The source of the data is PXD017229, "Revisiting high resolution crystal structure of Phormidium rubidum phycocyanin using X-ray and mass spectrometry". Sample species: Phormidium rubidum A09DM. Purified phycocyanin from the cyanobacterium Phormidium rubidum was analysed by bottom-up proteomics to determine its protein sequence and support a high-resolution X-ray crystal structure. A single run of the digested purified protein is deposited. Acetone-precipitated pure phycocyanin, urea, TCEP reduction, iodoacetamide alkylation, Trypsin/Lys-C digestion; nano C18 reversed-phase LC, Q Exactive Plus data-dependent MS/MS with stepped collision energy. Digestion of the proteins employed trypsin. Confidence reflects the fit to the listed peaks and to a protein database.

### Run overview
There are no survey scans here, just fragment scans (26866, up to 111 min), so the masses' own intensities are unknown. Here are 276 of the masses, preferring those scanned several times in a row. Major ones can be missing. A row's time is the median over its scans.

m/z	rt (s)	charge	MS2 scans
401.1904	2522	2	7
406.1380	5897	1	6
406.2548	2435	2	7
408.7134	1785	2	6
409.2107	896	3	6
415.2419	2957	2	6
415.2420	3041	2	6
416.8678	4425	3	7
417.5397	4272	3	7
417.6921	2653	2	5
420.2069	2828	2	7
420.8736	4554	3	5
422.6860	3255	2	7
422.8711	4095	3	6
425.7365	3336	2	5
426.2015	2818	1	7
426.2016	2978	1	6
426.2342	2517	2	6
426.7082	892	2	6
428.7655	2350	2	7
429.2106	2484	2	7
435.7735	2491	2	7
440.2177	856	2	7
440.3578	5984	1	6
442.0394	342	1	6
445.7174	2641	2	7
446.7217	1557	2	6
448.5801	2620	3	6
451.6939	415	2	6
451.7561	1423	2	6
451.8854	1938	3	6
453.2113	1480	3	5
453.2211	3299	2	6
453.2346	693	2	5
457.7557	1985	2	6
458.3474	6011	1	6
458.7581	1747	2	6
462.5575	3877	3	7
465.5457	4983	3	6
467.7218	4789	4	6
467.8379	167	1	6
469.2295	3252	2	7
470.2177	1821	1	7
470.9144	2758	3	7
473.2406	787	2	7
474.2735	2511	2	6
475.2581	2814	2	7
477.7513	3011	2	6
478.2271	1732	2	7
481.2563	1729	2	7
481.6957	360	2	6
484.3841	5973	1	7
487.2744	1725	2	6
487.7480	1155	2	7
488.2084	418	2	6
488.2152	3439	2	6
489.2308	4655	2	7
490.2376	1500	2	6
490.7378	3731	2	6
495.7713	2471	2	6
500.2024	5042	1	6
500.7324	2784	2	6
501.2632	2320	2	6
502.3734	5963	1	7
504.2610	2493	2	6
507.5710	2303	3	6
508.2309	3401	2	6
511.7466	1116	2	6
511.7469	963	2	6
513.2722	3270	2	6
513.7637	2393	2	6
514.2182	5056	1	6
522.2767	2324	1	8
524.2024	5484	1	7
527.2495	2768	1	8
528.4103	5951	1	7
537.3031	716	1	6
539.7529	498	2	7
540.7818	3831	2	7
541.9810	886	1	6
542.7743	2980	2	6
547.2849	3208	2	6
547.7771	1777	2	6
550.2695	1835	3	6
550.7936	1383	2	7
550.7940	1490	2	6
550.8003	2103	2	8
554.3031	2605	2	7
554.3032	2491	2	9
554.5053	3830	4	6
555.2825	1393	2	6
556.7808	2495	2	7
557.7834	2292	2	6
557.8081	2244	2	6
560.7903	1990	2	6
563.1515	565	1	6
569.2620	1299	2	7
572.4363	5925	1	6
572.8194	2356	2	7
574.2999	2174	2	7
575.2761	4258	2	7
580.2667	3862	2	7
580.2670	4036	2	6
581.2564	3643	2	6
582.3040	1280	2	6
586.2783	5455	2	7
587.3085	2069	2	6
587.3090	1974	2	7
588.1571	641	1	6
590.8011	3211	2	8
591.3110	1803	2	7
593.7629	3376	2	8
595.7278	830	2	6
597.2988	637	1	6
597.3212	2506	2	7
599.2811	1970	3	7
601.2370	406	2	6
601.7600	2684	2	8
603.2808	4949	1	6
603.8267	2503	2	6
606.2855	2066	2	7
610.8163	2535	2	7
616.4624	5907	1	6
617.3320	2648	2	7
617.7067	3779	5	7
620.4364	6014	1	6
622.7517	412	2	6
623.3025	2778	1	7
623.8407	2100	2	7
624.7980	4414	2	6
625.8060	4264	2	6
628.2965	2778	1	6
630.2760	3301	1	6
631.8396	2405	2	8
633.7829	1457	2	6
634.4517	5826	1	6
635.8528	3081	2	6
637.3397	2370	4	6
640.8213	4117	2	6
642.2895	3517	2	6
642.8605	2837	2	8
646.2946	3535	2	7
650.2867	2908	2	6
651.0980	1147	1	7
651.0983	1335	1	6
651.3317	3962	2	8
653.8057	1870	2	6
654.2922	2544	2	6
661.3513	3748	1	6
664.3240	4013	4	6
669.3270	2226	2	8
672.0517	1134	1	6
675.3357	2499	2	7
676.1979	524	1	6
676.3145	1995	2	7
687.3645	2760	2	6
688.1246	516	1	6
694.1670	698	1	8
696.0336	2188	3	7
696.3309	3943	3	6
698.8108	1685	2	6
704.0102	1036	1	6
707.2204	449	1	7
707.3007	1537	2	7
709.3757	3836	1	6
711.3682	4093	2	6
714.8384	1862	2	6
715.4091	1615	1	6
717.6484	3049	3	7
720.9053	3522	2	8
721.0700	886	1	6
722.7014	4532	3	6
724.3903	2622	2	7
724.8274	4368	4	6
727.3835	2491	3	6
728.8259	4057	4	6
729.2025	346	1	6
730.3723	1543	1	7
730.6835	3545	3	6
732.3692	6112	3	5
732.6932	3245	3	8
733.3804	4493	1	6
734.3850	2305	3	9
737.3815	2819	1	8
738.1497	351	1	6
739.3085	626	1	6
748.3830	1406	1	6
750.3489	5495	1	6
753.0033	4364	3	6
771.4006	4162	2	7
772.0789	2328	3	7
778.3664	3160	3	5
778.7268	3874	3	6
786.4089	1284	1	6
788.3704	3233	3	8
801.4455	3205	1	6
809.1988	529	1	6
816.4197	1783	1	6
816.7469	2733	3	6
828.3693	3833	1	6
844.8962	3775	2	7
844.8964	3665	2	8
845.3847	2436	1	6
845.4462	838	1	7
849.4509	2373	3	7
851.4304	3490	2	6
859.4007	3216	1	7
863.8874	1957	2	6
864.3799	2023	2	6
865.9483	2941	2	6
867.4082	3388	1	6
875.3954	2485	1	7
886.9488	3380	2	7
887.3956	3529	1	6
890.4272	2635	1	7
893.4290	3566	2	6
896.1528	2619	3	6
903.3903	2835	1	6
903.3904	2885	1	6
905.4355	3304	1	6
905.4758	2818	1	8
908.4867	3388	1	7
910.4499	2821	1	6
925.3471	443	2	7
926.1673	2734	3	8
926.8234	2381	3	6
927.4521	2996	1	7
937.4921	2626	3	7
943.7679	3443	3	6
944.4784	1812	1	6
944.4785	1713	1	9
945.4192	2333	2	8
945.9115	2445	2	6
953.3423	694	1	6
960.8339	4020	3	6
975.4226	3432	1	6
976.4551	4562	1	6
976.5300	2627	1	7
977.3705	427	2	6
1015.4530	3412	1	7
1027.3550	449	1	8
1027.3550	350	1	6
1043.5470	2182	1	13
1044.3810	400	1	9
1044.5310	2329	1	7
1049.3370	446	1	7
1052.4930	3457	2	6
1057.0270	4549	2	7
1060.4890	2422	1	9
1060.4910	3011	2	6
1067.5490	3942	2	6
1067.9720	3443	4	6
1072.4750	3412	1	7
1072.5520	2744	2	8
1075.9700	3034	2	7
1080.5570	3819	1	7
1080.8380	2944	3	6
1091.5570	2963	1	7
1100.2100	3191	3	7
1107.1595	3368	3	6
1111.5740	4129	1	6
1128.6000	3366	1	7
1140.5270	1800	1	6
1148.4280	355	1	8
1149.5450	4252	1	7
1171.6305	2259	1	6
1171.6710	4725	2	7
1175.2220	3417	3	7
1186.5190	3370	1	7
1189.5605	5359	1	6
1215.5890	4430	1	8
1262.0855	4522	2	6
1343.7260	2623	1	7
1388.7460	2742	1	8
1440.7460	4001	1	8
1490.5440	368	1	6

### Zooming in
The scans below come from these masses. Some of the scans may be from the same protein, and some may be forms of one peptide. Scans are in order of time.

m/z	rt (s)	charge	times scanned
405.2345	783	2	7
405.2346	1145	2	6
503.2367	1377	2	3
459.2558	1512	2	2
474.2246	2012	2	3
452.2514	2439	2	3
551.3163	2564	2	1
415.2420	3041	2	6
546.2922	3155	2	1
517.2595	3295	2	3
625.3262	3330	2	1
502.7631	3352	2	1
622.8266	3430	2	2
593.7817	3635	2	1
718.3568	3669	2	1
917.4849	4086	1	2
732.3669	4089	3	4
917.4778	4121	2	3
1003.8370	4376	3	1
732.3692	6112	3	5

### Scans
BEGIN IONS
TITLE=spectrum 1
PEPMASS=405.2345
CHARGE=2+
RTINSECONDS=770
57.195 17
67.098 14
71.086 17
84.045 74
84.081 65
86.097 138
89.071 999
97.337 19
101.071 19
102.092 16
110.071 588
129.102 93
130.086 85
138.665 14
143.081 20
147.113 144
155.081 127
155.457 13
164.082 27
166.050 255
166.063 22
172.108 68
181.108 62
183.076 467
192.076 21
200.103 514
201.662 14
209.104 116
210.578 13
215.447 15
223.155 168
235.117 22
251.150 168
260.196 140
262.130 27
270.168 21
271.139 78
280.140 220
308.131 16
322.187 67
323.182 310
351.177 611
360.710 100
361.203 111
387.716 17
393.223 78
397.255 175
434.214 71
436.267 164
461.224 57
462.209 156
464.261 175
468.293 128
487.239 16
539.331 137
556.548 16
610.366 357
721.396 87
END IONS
Fragment matches: 147.113 = y1 | 260.196 = y2 | 397.255 = y3 | 468.293 = y4 | 539.331 = y5 | 270.168 = y5++ | 610.366 = y6 | 200.103 = b2 | 271.139 = b3 | 129.102 = y1-H2O | 130.086 = y1-NH3 | 721.396 = y7-NH3 | 361.203 = y7-NH3++ | 183.076 = b2-NH3 | 172.108 = a2 | 143.081 = internal-AA | 181.108 = internal-AH-CO | 209.104 = internal-AH | 223.155 = internal-HI-CO | 251.150 = internal-HI | 280.140 = internal-AAH | 322.187 = internal-AHI | 351.177 = internal-AAAH | 393.223 = internal-AAHI | 84.045 = imm Q-NH3 | 84.081 = imm K-NH3 | 86.097 = imm L/I | 101.071 = imm Q | 110.071 = imm H
Candidates, best first: {"AQAAAHIK": "very strong, 99%"}

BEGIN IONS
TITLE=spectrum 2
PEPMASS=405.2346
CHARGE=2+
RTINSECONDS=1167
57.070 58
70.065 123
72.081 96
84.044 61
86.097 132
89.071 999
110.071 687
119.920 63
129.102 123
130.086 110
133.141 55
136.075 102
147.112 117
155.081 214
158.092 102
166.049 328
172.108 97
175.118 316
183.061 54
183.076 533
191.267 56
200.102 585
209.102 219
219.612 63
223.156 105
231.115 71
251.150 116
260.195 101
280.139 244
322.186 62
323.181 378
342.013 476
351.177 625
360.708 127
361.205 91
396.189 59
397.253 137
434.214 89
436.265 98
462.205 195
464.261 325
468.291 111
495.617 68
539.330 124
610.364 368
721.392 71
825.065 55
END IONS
Same precursor as scan 1, but 7 min later. Shared peaks include scan 1's b2, y1, y2, y3, y4, y5 and y6.
Fragment matches: 147.112 = y1 | 260.195 = y2 | 397.253 = y3 | 468.291 = y4 | 539.330 = y5 | 610.364 = y6 | 200.102 = b2 | 129.102 = y1-H2O | 130.086 = y1-NH3 | 721.392 = y7-NH3 | 361.205 = y7-NH3++ | 183.076 = b2-NH3 | 396.189 = b5-NH3 | 172.108 = a2 | 280.139 = internal-AAH | 322.186 = internal-AHI | 351.177 = internal-AAAH | 84.044 = imm Q-NH3 | 86.097 = imm L/I | 110.071 = imm H
Candidates, best first: {"AQAAAHIK": "very strong, 99%"}

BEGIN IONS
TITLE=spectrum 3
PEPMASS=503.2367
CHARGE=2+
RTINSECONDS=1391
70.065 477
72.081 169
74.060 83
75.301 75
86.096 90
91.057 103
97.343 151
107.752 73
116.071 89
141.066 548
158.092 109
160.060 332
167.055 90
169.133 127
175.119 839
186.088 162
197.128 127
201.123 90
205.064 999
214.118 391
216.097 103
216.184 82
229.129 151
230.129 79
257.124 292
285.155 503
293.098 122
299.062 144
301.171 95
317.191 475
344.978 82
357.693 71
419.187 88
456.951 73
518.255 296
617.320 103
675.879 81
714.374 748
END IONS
Fragment matches: 175.119 = y1 | 419.187 = y3 | 518.255 = y4 | 617.320 = y5 | 714.374 = y6 | 357.693 = y6++ | 205.064 = b2 | 158.092 = y1-NH3 | 141.066 = b2-CH4SO | 169.133 = internal-PV-CO | 197.128 = internal-PV | 70.065 = imm P | 72.081 = imm V
Candidates, best first: {"M[Oxidation]GSPVVEDR": "very strong, 99%"}

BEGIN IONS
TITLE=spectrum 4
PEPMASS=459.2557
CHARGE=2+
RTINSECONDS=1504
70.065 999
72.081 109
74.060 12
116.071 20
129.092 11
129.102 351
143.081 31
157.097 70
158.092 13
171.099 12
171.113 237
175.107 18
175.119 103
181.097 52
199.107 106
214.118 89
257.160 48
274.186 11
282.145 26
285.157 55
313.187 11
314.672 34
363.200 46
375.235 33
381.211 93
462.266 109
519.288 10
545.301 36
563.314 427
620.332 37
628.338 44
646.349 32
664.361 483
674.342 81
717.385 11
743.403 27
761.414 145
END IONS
Fragment matches: 175.119 = y1 | 274.186 = y2 | 375.235 = y3 | 462.266 = y4 | 563.314 = y5 | 664.361 = y6 | 761.414 = y7 | 381.211 = y7++ | 157.097 = b2 | 158.092 = y1-NH3 | 257.160 = y2-NH3 | 545.301 = y5-H2O | 646.349 = y6-H2O | 129.102 = a2 | 171.113 = internal-PT-CO | 181.097 = internal-PT-H2O | 199.107 = internal-PT | 70.065 = imm P | 72.081 = imm V | 74.060 = imm T
Candidates, best first: {"GVPTTSTVR": "very strong, 99%"}

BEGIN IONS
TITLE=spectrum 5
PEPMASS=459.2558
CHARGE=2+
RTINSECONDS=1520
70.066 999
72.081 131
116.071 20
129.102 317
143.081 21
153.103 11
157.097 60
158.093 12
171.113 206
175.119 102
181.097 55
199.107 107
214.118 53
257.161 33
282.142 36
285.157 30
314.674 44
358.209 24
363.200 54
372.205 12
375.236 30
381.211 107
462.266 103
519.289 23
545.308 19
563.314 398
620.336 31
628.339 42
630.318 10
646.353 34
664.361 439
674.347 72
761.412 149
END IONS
The same precursor as scan 4 and at about the same time. The peaks in common include scan 4's b2, y1, y3, y4, y5, y6, y7 and y7++.
Fragment matches: 175.119 = y1 | 375.236 = y3 | 462.266 = y4 | 563.314 = y5 | 664.361 = y6 | 761.412 = y7 | 381.211 = y7++ | 157.097 = b2 | 158.093 = y1-NH3 | 257.161 = y2-NH3 | 358.209 = y3-NH3 | 545.308 = y5-H2O | 646.353 = y6-H2O | 372.205 = y7-H2O++ | 129.102 = a2 | 171.113 = internal-PT-CO | 181.097 = internal-PT-H2O | 199.107 = internal-PT | 70.066 = imm P | 72.081 = imm V
Candidates, best first: {"GVPTTSTVR": "very strong, 99%"}

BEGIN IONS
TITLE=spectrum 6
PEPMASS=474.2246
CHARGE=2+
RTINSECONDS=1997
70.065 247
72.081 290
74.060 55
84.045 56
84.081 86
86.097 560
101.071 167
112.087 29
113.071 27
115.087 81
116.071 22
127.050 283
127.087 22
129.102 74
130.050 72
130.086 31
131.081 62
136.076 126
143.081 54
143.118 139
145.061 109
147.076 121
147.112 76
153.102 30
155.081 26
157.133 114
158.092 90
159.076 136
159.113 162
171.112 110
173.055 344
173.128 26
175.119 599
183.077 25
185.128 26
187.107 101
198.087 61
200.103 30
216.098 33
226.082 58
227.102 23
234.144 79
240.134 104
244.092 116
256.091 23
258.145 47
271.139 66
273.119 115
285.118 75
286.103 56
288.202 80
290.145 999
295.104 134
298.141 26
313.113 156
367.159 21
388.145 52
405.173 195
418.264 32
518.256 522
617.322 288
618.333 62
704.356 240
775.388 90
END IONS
Fragment matches: 175.119 = y1 | 290.145 = y2 | 405.173 = y3 | 518.256 = y4 | 617.322 = y5 | 704.356 = y6 | 775.388 = y7 | 173.055 = b2 | 244.092 = b3 | 158.092 = y1-NH3 | 273.119 = y2-NH3 | 388.145 = y3-NH3 | 226.082 = b3-H2O | 313.113 = b4-H2O | 145.061 = a2 | 216.098 = a3 | 131.081 = internal-AS-CO | 159.076 = internal-AS | 159.113 = internal-SV-CO | 187.107 = internal-SV | 240.134 = internal-ASV-H2O | 258.145 = internal-ASV | 72.081 = imm V | 86.097 = imm L/I | 112.087 = imm R-NH3
Candidates, best first: {"GDASVLDDR": "very strong, 99%"}

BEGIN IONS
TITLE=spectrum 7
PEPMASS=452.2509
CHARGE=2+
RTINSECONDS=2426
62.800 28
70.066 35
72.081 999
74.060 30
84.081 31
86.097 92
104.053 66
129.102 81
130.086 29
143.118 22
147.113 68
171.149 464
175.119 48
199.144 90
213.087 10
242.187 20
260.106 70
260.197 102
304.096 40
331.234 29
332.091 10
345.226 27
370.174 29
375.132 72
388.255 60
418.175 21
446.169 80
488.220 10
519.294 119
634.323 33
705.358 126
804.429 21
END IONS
Fragment matches: 147.113 = y1 | 260.197 = y2 | 331.234 = y3 | 388.255 = y4 | 519.294 = y5 | 634.323 = y6 | 705.358 = y7 | 804.429 = y8 | 199.144 = b2 | 129.102 = y1-H2O | 130.086 = y1-NH3 | 171.149 = a2 | 242.187 = a3 | 260.106 = internal-MGA | 304.096 = internal-DMG | 375.132 = internal-ADMG | 72.081 = imm V | 84.081 = imm K-NH3 | 86.097 = imm L/I | 104.053 = imm M
Candidates, best first: {"VVADMGALK": "very strong, 99%"}

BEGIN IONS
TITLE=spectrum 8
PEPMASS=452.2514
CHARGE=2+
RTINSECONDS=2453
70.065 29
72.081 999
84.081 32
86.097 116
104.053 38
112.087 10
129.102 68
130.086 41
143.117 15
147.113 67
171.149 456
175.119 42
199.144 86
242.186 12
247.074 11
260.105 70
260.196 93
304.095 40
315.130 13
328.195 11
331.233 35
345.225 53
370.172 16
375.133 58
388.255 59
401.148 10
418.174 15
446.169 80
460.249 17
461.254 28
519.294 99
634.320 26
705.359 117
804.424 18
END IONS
Same precursor as scan 7 and at about the same time. Shared peaks include scan 7's y1, y2, y3, y4, y5, y6, y7 and y8.
Fragment matches: 147.113 = y1 | 260.196 = y2 | 331.233 = y3 | 388.255 = y4 | 519.294 = y5 | 634.320 = y6 | 705.359 = y7 | 804.424 = y8 | 199.144 = b2 | 129.102 = y1-H2O | 130.086 = y1-NH3 | 171.149 = a2 | 242.186 = a3 | 247.074 = internal-DM | 260.105 = internal-MGA | 304.095 = internal-DMG | 375.133 = internal-ADMG | 72.081 = imm V | 84.081 = imm K-NH3 | 86.097 = imm L/I | 104.053 = imm M
Candidates, best first: {"VVADMGALK": "very strong, 99%"}

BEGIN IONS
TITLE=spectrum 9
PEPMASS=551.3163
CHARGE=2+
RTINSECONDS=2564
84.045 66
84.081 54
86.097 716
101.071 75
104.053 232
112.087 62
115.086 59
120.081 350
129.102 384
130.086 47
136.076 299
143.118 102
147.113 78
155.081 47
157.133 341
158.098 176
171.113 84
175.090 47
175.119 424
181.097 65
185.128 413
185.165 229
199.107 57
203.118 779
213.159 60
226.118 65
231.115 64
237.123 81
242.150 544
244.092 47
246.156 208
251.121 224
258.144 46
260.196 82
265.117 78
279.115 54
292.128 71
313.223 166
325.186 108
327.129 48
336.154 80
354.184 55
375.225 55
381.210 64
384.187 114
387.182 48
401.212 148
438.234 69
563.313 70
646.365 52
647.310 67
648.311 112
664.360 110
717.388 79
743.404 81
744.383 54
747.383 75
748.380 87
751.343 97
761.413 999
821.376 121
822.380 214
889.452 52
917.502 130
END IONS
Relative to scan 5, this peptide measures about 184.12 Da heavier. The peaks in common include scan 5's y1, y5, y6, y7 and y7++.
Fragment matches: 175.119 = y1 | 563.313 = y5 | 664.360 = y6 | 761.413 = y7 | 381.210 = y7++ | 917.502 = y9 | 185.128 = b2 | 242.150 = b3 | 743.404 = y7-H2O | 744.383 = y7-NH3 | 157.133 = a2 | 86.097 = imm L/I | 112.087 = imm R-NH3
Candidates, best first: {"ALGVPTTSTVR": "very strong, 99%"}

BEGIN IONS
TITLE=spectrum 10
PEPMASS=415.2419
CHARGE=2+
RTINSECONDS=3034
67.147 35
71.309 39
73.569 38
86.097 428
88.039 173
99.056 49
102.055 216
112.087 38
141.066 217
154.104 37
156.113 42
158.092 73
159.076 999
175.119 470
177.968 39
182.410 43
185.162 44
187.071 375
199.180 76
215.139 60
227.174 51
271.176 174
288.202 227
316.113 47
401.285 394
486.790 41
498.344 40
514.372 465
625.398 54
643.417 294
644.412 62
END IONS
Fragment matches: 175.119 = y1 | 288.202 = y2 | 401.285 = y3 | 514.372 = y4 | 643.417 = y5 | 187.071 = b2 | 316.113 = b3 | 158.092 = y1-NH3 | 271.176 = y2-NH3 | 625.398 = y5-H2O | 88.039 = a1 | 159.076 = a2 | 199.180 = internal-II-CO | 227.174 = internal-II | 86.097 = imm L/I | 102.055 = imm E | 112.087 = imm R-NH3
Candidates, best first: {"DAEIILR": "very strong, 99%"}

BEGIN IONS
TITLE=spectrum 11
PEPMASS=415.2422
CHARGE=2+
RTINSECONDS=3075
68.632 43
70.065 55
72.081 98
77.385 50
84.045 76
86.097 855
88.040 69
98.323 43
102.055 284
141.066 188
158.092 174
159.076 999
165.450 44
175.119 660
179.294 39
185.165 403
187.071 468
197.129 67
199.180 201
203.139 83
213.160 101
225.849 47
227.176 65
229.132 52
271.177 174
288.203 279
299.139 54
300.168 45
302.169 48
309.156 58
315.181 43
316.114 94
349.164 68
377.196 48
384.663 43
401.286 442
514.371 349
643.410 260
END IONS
Same precursor as scan 10. The peaks in common include that scan's b2, b3, y1, y2, y3, y4 and y5.
Fragment matches: 175.119 = y1 | 288.203 = y2 | 401.286 = y3 | 514.371 = y4 | 643.410 = y5 | 187.071 = b2 | 316.114 = b3 | 158.092 = y1-NH3 | 271.177 = y2-NH3 | 88.040 = a1 | 159.076 = a2 | 199.180 = internal-II-CO | 227.176 = internal-II | 84.045 = imm E-H2O | 86.097 = imm L/I | 102.055 = imm E
Candidates, best first: {"DAEIILR": "very strong, 98%"}

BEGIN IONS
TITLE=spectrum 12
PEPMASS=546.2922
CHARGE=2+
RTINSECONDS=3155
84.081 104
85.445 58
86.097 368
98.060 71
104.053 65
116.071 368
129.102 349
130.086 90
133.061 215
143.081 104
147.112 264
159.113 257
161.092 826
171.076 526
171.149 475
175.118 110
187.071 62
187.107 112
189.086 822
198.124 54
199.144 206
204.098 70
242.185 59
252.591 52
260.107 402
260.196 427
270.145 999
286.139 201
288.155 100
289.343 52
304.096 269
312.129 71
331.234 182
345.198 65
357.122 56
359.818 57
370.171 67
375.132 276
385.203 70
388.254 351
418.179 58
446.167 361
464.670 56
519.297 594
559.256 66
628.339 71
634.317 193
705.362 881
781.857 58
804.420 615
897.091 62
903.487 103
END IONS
Compared with scan 8, the neutral mass is about 188.08 Da heavier. Recurring here: that scan's y1, y2, y3, y4, y5, y6, y7 and y8.
Fragment matches: 147.112 = y1 | 260.196 = y2 | 331.234 = y3 | 388.254 = y4 | 519.297 = y5 | 634.317 = y6 | 705.362 = y7 | 804.420 = y8 | 903.487 = y9 | 189.086 = b2 | 288.155 = b3 | 129.102 = y1-H2O | 130.086 = y1-NH3 | 242.185 = y2-H2O | 171.076 = b2-H2O | 270.145 = b3-H2O | 161.092 = a2 | 159.113 = internal-SV-CO | 171.149 = internal-VV-CO | 187.071 = internal-AD | 187.107 = internal-SV | 199.144 = internal-VV | 260.107 = internal-MGA | 286.139 = internal-VAD | 304.096 = internal-DMG | 375.132 = internal-ADMG | 84.081 = imm K-NH3 | 86.097 = imm L/I | 104.053 = imm M
Candidates, best first: {"TSVVADMGALK": "very strong, 99%"}

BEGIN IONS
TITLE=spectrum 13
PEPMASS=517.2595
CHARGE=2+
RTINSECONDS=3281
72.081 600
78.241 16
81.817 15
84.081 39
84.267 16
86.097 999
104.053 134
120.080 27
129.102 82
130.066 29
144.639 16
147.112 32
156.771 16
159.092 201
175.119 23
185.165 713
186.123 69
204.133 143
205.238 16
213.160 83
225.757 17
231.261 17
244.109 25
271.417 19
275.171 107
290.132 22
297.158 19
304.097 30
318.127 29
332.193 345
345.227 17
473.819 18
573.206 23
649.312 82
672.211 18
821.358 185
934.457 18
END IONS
Fragment matches: 147.112 = y1 | 204.133 = y2 | 275.171 = y3 | 332.193 = y4 | 649.312 = y6 | 821.358 = y8 | 934.457 = y9 | 213.160 = b2 | 129.102 = y1-H2O | 186.123 = y2-H2O | 185.165 = a2 | 244.109 = internal-WG | 290.132 = internal-MW-CO | 304.097 = internal-GDM | 318.127 = internal-MW | 72.081 = imm V | 84.081 = imm K-NH3 | 86.097 = imm L/I | 104.053 = imm M | 159.092 = imm W
Candidates, best first: {"VIGDMWGAGK": "very strong, 99%"}

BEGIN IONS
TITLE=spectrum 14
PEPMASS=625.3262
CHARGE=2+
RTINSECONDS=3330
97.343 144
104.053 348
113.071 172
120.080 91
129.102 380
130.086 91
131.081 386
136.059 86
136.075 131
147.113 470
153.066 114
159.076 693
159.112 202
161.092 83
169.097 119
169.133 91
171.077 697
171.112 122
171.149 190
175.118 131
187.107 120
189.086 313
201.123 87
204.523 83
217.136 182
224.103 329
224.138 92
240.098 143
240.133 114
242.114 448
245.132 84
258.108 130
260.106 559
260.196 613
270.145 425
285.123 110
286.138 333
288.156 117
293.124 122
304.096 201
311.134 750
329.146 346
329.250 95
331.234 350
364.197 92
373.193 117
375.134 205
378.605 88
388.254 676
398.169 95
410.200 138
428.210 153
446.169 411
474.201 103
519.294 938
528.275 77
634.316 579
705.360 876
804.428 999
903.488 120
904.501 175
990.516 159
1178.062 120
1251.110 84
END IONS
Relative to scan 12, this peptide measures about 158.07 Da heavier. Shared peaks include that scan's y2, y3, y4, y5, y6, y7, y8 and y9.
Fragment matches: 147.113 = y1 | 260.196 = y2 | 331.234 = y3 | 388.254 = y4 | 519.294 = y5 | 634.316 = y6 | 705.360 = y7 | 804.428 = y8 | 903.488 = y9 | 990.516 = y10 | 159.076 = b2 | 129.102 = y1-H2O | 130.086 = y1-NH3 | 242.114 = b3-H2O | 329.146 = b4-H2O | 428.210 = b5-H2O | 131.081 = a2 | 159.112 = internal-SV-CO | 161.092 = internal-ST-CO | 169.097 = internal-SV-H2O | 171.077 = internal-ST-H2O | 171.112 = internal-VA | 187.107 = internal-SV | 189.086 = internal-ST | 260.106 = internal-MGA | 270.145 = internal-TSV-H2O | 286.138 = internal-VAD | 288.156 = internal-TSV | 304.096 = internal-DMG | 375.134 = internal-ADMG | 104.053 = imm M
Candidates, best first: {"ASTSVVADMGALK": "very strong, 99%"}

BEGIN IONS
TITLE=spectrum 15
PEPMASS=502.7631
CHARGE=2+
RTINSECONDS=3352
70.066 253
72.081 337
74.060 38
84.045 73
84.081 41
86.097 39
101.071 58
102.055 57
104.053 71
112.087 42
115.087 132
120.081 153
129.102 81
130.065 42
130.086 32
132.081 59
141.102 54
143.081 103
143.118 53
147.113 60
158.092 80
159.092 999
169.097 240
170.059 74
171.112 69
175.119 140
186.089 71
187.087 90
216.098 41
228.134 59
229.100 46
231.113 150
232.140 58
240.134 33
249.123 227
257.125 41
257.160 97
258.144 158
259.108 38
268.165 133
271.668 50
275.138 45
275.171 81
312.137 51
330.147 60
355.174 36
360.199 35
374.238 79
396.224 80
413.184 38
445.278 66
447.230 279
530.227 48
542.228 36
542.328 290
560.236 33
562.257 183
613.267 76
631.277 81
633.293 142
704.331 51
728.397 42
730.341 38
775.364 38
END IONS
Fragment matches: 147.113 = y1 | 275.171 = y2 | 374.238 = y3 | 445.278 = y4 | 542.328 = y5 | 271.668 = y5++ | 728.397 = y6 | 631.277 = b5 | 129.102 = y1-H2O | 130.086 = y1-NH3 | 257.160 = y2-H2O | 258.144 = y2-NH3 | 259.108 = b2-H2O | 613.267 = b5-H2O | 102.055 = a1 | 249.123 = a2 | 141.102 = internal-PA-CO | 143.118 = internal-AV-CO | 169.097 = internal-PA | 171.112 = internal-AV | 228.134 = internal-VQ | 268.165 = internal-PAV | 355.174 = internal-WPA | 396.224 = internal-PAVQ | 70.066 = imm P | 72.081 = imm V | 84.045 = imm E-H2O | 84.081 = imm K-NH3 | 101.071 = imm Q | 120.081 = imm F | 159.092 = imm W
Candidates, best first: {"EFWPAVQK": "very strong, 99%"}

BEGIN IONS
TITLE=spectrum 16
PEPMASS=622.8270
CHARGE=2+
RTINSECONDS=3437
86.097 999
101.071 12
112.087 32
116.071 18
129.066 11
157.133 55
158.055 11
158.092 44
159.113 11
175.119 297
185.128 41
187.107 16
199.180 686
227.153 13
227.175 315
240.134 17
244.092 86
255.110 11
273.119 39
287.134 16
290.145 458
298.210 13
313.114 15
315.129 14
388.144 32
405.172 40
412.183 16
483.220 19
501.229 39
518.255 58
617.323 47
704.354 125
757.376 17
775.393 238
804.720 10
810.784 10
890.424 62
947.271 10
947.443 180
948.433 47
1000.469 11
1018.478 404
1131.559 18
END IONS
Relative to scan 6, this peptide measures about 297.20 Da heavier. The peaks in common include that scan's y1, y2, y3, y4, y5, y6 and y7.
Fragment matches: 175.119 = y1 | 290.145 = y2 | 405.172 = y3 | 518.255 = y4 | 617.323 = y5 | 704.354 = y6 | 775.393 = y7 | 890.424 = y8 | 947.443 = y9 | 1018.478 = y10 | 1131.559 = y11 | 227.175 = b2 | 298.210 = b3 | 158.092 = y1-NH3 | 273.119 = y2-NH3 | 388.144 = y3-NH3 | 501.229 = y4-NH3 | 757.376 = y7-H2O | 1000.469 = y10-H2O | 199.180 = a2 | 101.071 = internal-AG-CO | 129.066 = internal-AG | 157.133 = internal-LA-CO | 159.113 = internal-SV-CO | 185.128 = internal-LA | 187.107 = internal-SV | 244.092 = internal-AGD | 315.129 = internal-AGDA | 86.097 = imm L/I | 112.087 = imm R-NH3
Candidates, best first: {"LLAGDASVLDDR": "very strong, 99%"}

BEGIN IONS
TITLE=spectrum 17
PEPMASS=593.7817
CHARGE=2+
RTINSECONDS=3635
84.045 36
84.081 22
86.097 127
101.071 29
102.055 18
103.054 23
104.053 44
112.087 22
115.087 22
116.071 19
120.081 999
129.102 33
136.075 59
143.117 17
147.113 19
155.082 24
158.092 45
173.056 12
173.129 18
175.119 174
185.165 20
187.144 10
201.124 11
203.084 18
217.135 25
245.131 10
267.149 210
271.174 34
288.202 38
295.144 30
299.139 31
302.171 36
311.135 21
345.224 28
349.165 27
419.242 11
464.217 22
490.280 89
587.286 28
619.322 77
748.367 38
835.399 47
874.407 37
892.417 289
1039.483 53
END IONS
Fragment matches: 175.119 = y1 | 288.202 = y2 | 419.242 = y3 | 490.280 = y4 | 619.322 = y5 | 748.367 = y6 | 835.399 = y7 | 892.417 = y8 | 1039.483 = y9 | 295.144 = b2 | 158.092 = y1-NH3 | 271.174 = y2-NH3 | 874.407 = y8-H2O | 267.149 = a2 | 203.084 = internal-AM | 217.135 = internal-MI-CO | 245.131 = internal-MI | 84.045 = imm E-H2O | 86.097 = imm L/I | 102.055 = imm E | 104.053 = imm M | 112.087 = imm R-NH3 | 120.081 = imm F
Candidates, best first: {"FFGSEEAMIR": "very strong, 99%"}

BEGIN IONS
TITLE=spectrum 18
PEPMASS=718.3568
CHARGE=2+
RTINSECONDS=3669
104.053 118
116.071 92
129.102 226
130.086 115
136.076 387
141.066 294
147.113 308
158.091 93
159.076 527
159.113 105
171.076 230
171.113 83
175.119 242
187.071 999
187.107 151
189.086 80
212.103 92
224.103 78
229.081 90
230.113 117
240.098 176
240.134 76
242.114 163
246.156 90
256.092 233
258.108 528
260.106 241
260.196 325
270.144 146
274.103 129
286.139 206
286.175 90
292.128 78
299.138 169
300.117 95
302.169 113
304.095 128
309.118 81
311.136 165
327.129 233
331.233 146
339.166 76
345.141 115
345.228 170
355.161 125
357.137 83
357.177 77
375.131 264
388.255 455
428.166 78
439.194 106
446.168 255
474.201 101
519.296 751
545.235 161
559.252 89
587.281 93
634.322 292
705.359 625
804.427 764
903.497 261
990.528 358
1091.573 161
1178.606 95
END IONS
Compared with scan 14, this peptide measures about 186.06 Da heavier. Shared peaks include scan 14's y3, y4, y5, y6, y7, y8, y9 and y10. Moved by the same mass: scan 14's b2 to 345.141 (b4 here).
Fragment matches: 147.113 = y1 | 260.196 = y2 | 331.233 = y3 | 388.255 = y4 | 519.296 = y5 | 634.322 = y6 | 705.359 = y7 | 804.427 = y8 | 903.497 = y9 | 990.528 = y10 | 1091.573 = y11 | 1178.606 = y12 | 187.071 = b2 | 258.108 = b3 | 345.141 = b4 | 129.102 = y1-H2O | 130.086 = y1-NH3 | 240.098 = b3-H2O | 327.129 = b4-H2O | 159.076 = a2 | 230.113 = a3 | 159.113 = internal-SV-CO | 171.076 = internal-ST-H2O | 171.113 = internal-VA | 187.107 = internal-SV | 189.086 = internal-ST | 256.092 = internal-DAS-H2O | 260.106 = internal-MGA | 274.103 = internal-DAS | 286.139 = internal-VAD | 286.175 = internal-SVV | 304.095 = internal-DMG | 375.131 = internal-ADMG | 104.053 = imm M
Candidates, best first: {"ADASTSVVADMGALK": "very strong, 99%"}

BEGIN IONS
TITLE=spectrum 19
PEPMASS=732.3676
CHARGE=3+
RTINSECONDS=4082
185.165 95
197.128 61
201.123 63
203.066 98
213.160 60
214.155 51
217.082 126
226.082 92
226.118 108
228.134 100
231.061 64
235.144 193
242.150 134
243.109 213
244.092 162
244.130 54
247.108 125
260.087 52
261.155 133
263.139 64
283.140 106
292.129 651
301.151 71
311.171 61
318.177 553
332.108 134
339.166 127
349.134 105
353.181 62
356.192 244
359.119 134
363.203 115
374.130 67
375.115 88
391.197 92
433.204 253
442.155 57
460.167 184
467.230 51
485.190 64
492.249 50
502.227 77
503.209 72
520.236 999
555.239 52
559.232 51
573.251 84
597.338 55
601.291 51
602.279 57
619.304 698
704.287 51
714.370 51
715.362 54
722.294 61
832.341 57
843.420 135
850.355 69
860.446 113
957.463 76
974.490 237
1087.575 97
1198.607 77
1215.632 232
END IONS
Fragment matches: -
Candidates, best first: none found

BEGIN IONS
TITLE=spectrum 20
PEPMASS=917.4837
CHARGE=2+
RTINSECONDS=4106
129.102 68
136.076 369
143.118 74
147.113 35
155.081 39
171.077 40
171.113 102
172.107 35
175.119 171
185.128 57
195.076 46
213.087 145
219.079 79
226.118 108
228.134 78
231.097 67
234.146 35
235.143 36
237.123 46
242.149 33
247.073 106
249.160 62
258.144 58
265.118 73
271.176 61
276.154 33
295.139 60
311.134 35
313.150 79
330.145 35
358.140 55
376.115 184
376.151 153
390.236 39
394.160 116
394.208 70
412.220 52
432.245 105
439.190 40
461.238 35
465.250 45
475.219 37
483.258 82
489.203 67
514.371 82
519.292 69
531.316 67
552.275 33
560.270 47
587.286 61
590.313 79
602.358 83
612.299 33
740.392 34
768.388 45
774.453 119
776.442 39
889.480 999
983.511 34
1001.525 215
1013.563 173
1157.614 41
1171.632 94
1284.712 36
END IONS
Fragment matches: 147.113 = y1 | 519.292 = y5 | 171.113 = b2 | 129.102 = y1-H2O | 143.118 = a2
Candidates, best first: {"AVVQADASTSVVADMGALK picked at isotope +1": "very weak, 25%"}

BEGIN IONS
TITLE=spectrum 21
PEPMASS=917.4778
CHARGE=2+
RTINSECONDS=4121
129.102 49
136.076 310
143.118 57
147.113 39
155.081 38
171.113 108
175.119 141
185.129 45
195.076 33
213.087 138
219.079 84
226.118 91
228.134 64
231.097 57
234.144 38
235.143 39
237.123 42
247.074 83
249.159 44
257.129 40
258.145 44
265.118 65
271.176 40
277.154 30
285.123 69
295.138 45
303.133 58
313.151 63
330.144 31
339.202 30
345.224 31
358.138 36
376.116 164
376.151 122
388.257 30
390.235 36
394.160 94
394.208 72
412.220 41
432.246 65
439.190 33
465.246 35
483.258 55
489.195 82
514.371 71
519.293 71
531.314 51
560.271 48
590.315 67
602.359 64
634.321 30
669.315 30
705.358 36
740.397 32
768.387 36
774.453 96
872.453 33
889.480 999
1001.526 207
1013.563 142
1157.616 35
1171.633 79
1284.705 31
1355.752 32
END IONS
Fragment matches: 147.113 = y1 | 388.257 = y4 | 519.293 = y5 | 634.321 = y6 | 705.358 = y7 | 171.113 = b2 | 129.102 = y1-H2O | 872.453 = y18-H2O++ | 143.118 = a2
Candidates, best first: {"AVVQADASTSVVADMGALK picked at isotope +1": "moderate, 75%"}

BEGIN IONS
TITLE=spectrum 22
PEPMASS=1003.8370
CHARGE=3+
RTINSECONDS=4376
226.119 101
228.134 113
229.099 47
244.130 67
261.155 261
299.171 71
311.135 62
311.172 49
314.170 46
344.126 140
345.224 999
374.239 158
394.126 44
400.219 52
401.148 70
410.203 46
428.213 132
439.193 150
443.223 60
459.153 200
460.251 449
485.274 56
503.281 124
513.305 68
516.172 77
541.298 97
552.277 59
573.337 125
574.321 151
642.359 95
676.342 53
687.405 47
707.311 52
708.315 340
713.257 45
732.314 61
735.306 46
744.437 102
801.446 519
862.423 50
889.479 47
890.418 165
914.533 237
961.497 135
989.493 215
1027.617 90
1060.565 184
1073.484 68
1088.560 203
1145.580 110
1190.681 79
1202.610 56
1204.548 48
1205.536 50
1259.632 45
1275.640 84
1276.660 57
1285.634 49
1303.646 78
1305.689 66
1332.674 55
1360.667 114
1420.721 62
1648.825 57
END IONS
Fragment matches: 460.251 = y4 | 573.337 = y5 | 1275.640 = b24++ | 443.223 = y4-NH3
Candidates, best first: {"SQ[Deamidated]DPAATGVRVKADVPLSEM[Oxidation]FGYIGDLR": "very weak, 35%", "SQDPAATGVRVKADVPLSEM[Oxidation]FGYIGDLR picked at isotope +1": "very weak, 15%"}
The 1 Da shift has two readings: isotope or deamidation.

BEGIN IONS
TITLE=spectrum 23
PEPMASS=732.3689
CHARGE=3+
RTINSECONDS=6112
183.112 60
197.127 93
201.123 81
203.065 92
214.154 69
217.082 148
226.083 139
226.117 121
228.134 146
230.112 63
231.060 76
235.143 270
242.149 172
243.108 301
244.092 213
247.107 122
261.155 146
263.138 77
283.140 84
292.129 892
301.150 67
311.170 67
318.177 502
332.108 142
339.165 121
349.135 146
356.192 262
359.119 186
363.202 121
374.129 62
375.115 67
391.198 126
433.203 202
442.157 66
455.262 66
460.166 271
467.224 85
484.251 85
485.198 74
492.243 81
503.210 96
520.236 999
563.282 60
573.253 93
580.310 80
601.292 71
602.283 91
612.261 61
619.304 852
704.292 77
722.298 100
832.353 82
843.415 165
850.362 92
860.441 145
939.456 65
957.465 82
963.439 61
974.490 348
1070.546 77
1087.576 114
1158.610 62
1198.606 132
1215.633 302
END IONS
Fragment matches: -
Candidates, best first: no confident match

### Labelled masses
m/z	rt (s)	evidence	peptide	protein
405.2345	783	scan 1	AQAAAHIK	cpeB
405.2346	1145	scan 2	AQAAAHIK	cpeB
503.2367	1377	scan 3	M[Oxidation]GSPVVEDR	cpeB
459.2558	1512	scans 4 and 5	GVPTTSTVR	cpeB
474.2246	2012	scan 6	GDASVLDDR	cpeB
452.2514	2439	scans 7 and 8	VVADMGALK	cpeB
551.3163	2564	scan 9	ALGVPTTSTVR	cpeB
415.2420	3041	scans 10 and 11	DAEIILR	cpeB
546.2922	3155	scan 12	TSVVADMGALK	cpeB
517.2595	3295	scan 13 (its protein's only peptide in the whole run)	VIGDMWGAGK	psbV (rests on one peptide)
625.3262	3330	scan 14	ASTSVVADMGALK	cpeB
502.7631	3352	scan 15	EFWPAVQK	fusA
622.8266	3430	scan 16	LLAGDASVLDDR	cpeB
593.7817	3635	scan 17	FFGSEEAMIR	a variant or close relative of ATPase AAA-2 domain protein (K9VG78)
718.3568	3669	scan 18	ADASTSVVADMGALK	cpeB
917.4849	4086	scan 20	AVVQADASTSVVADMGALK picked at isotope +1 (only a guess)	cpeB, if the peptide is right
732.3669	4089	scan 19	unknown	-
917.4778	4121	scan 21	AVVQADASTSVVADMGALK picked at isotope +1 (uncertain)	cpeB, if the peptide is right
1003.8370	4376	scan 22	SQ[Deamidated]DPAATGVRVKADVPLSEM[Oxidation]FGYIGDLR (only a guess)	fusA, if the peptide is right
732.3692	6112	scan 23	unknown	-

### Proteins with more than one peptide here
- Scans 1, 2, 3, 4, 5, 6, 7, 8, 9, 10, 11, 12, 14, 16 and 18: 11 peptides of Phycoerythrin Beta subunit (cpeB, A0A0E4G455, Phormidium rubidum). These scans cover residues 5-19, 76-82, 88-99, 110-120, 127-134 and 149-157 of its 177 residues. Scans 20 and 21 may belong here too.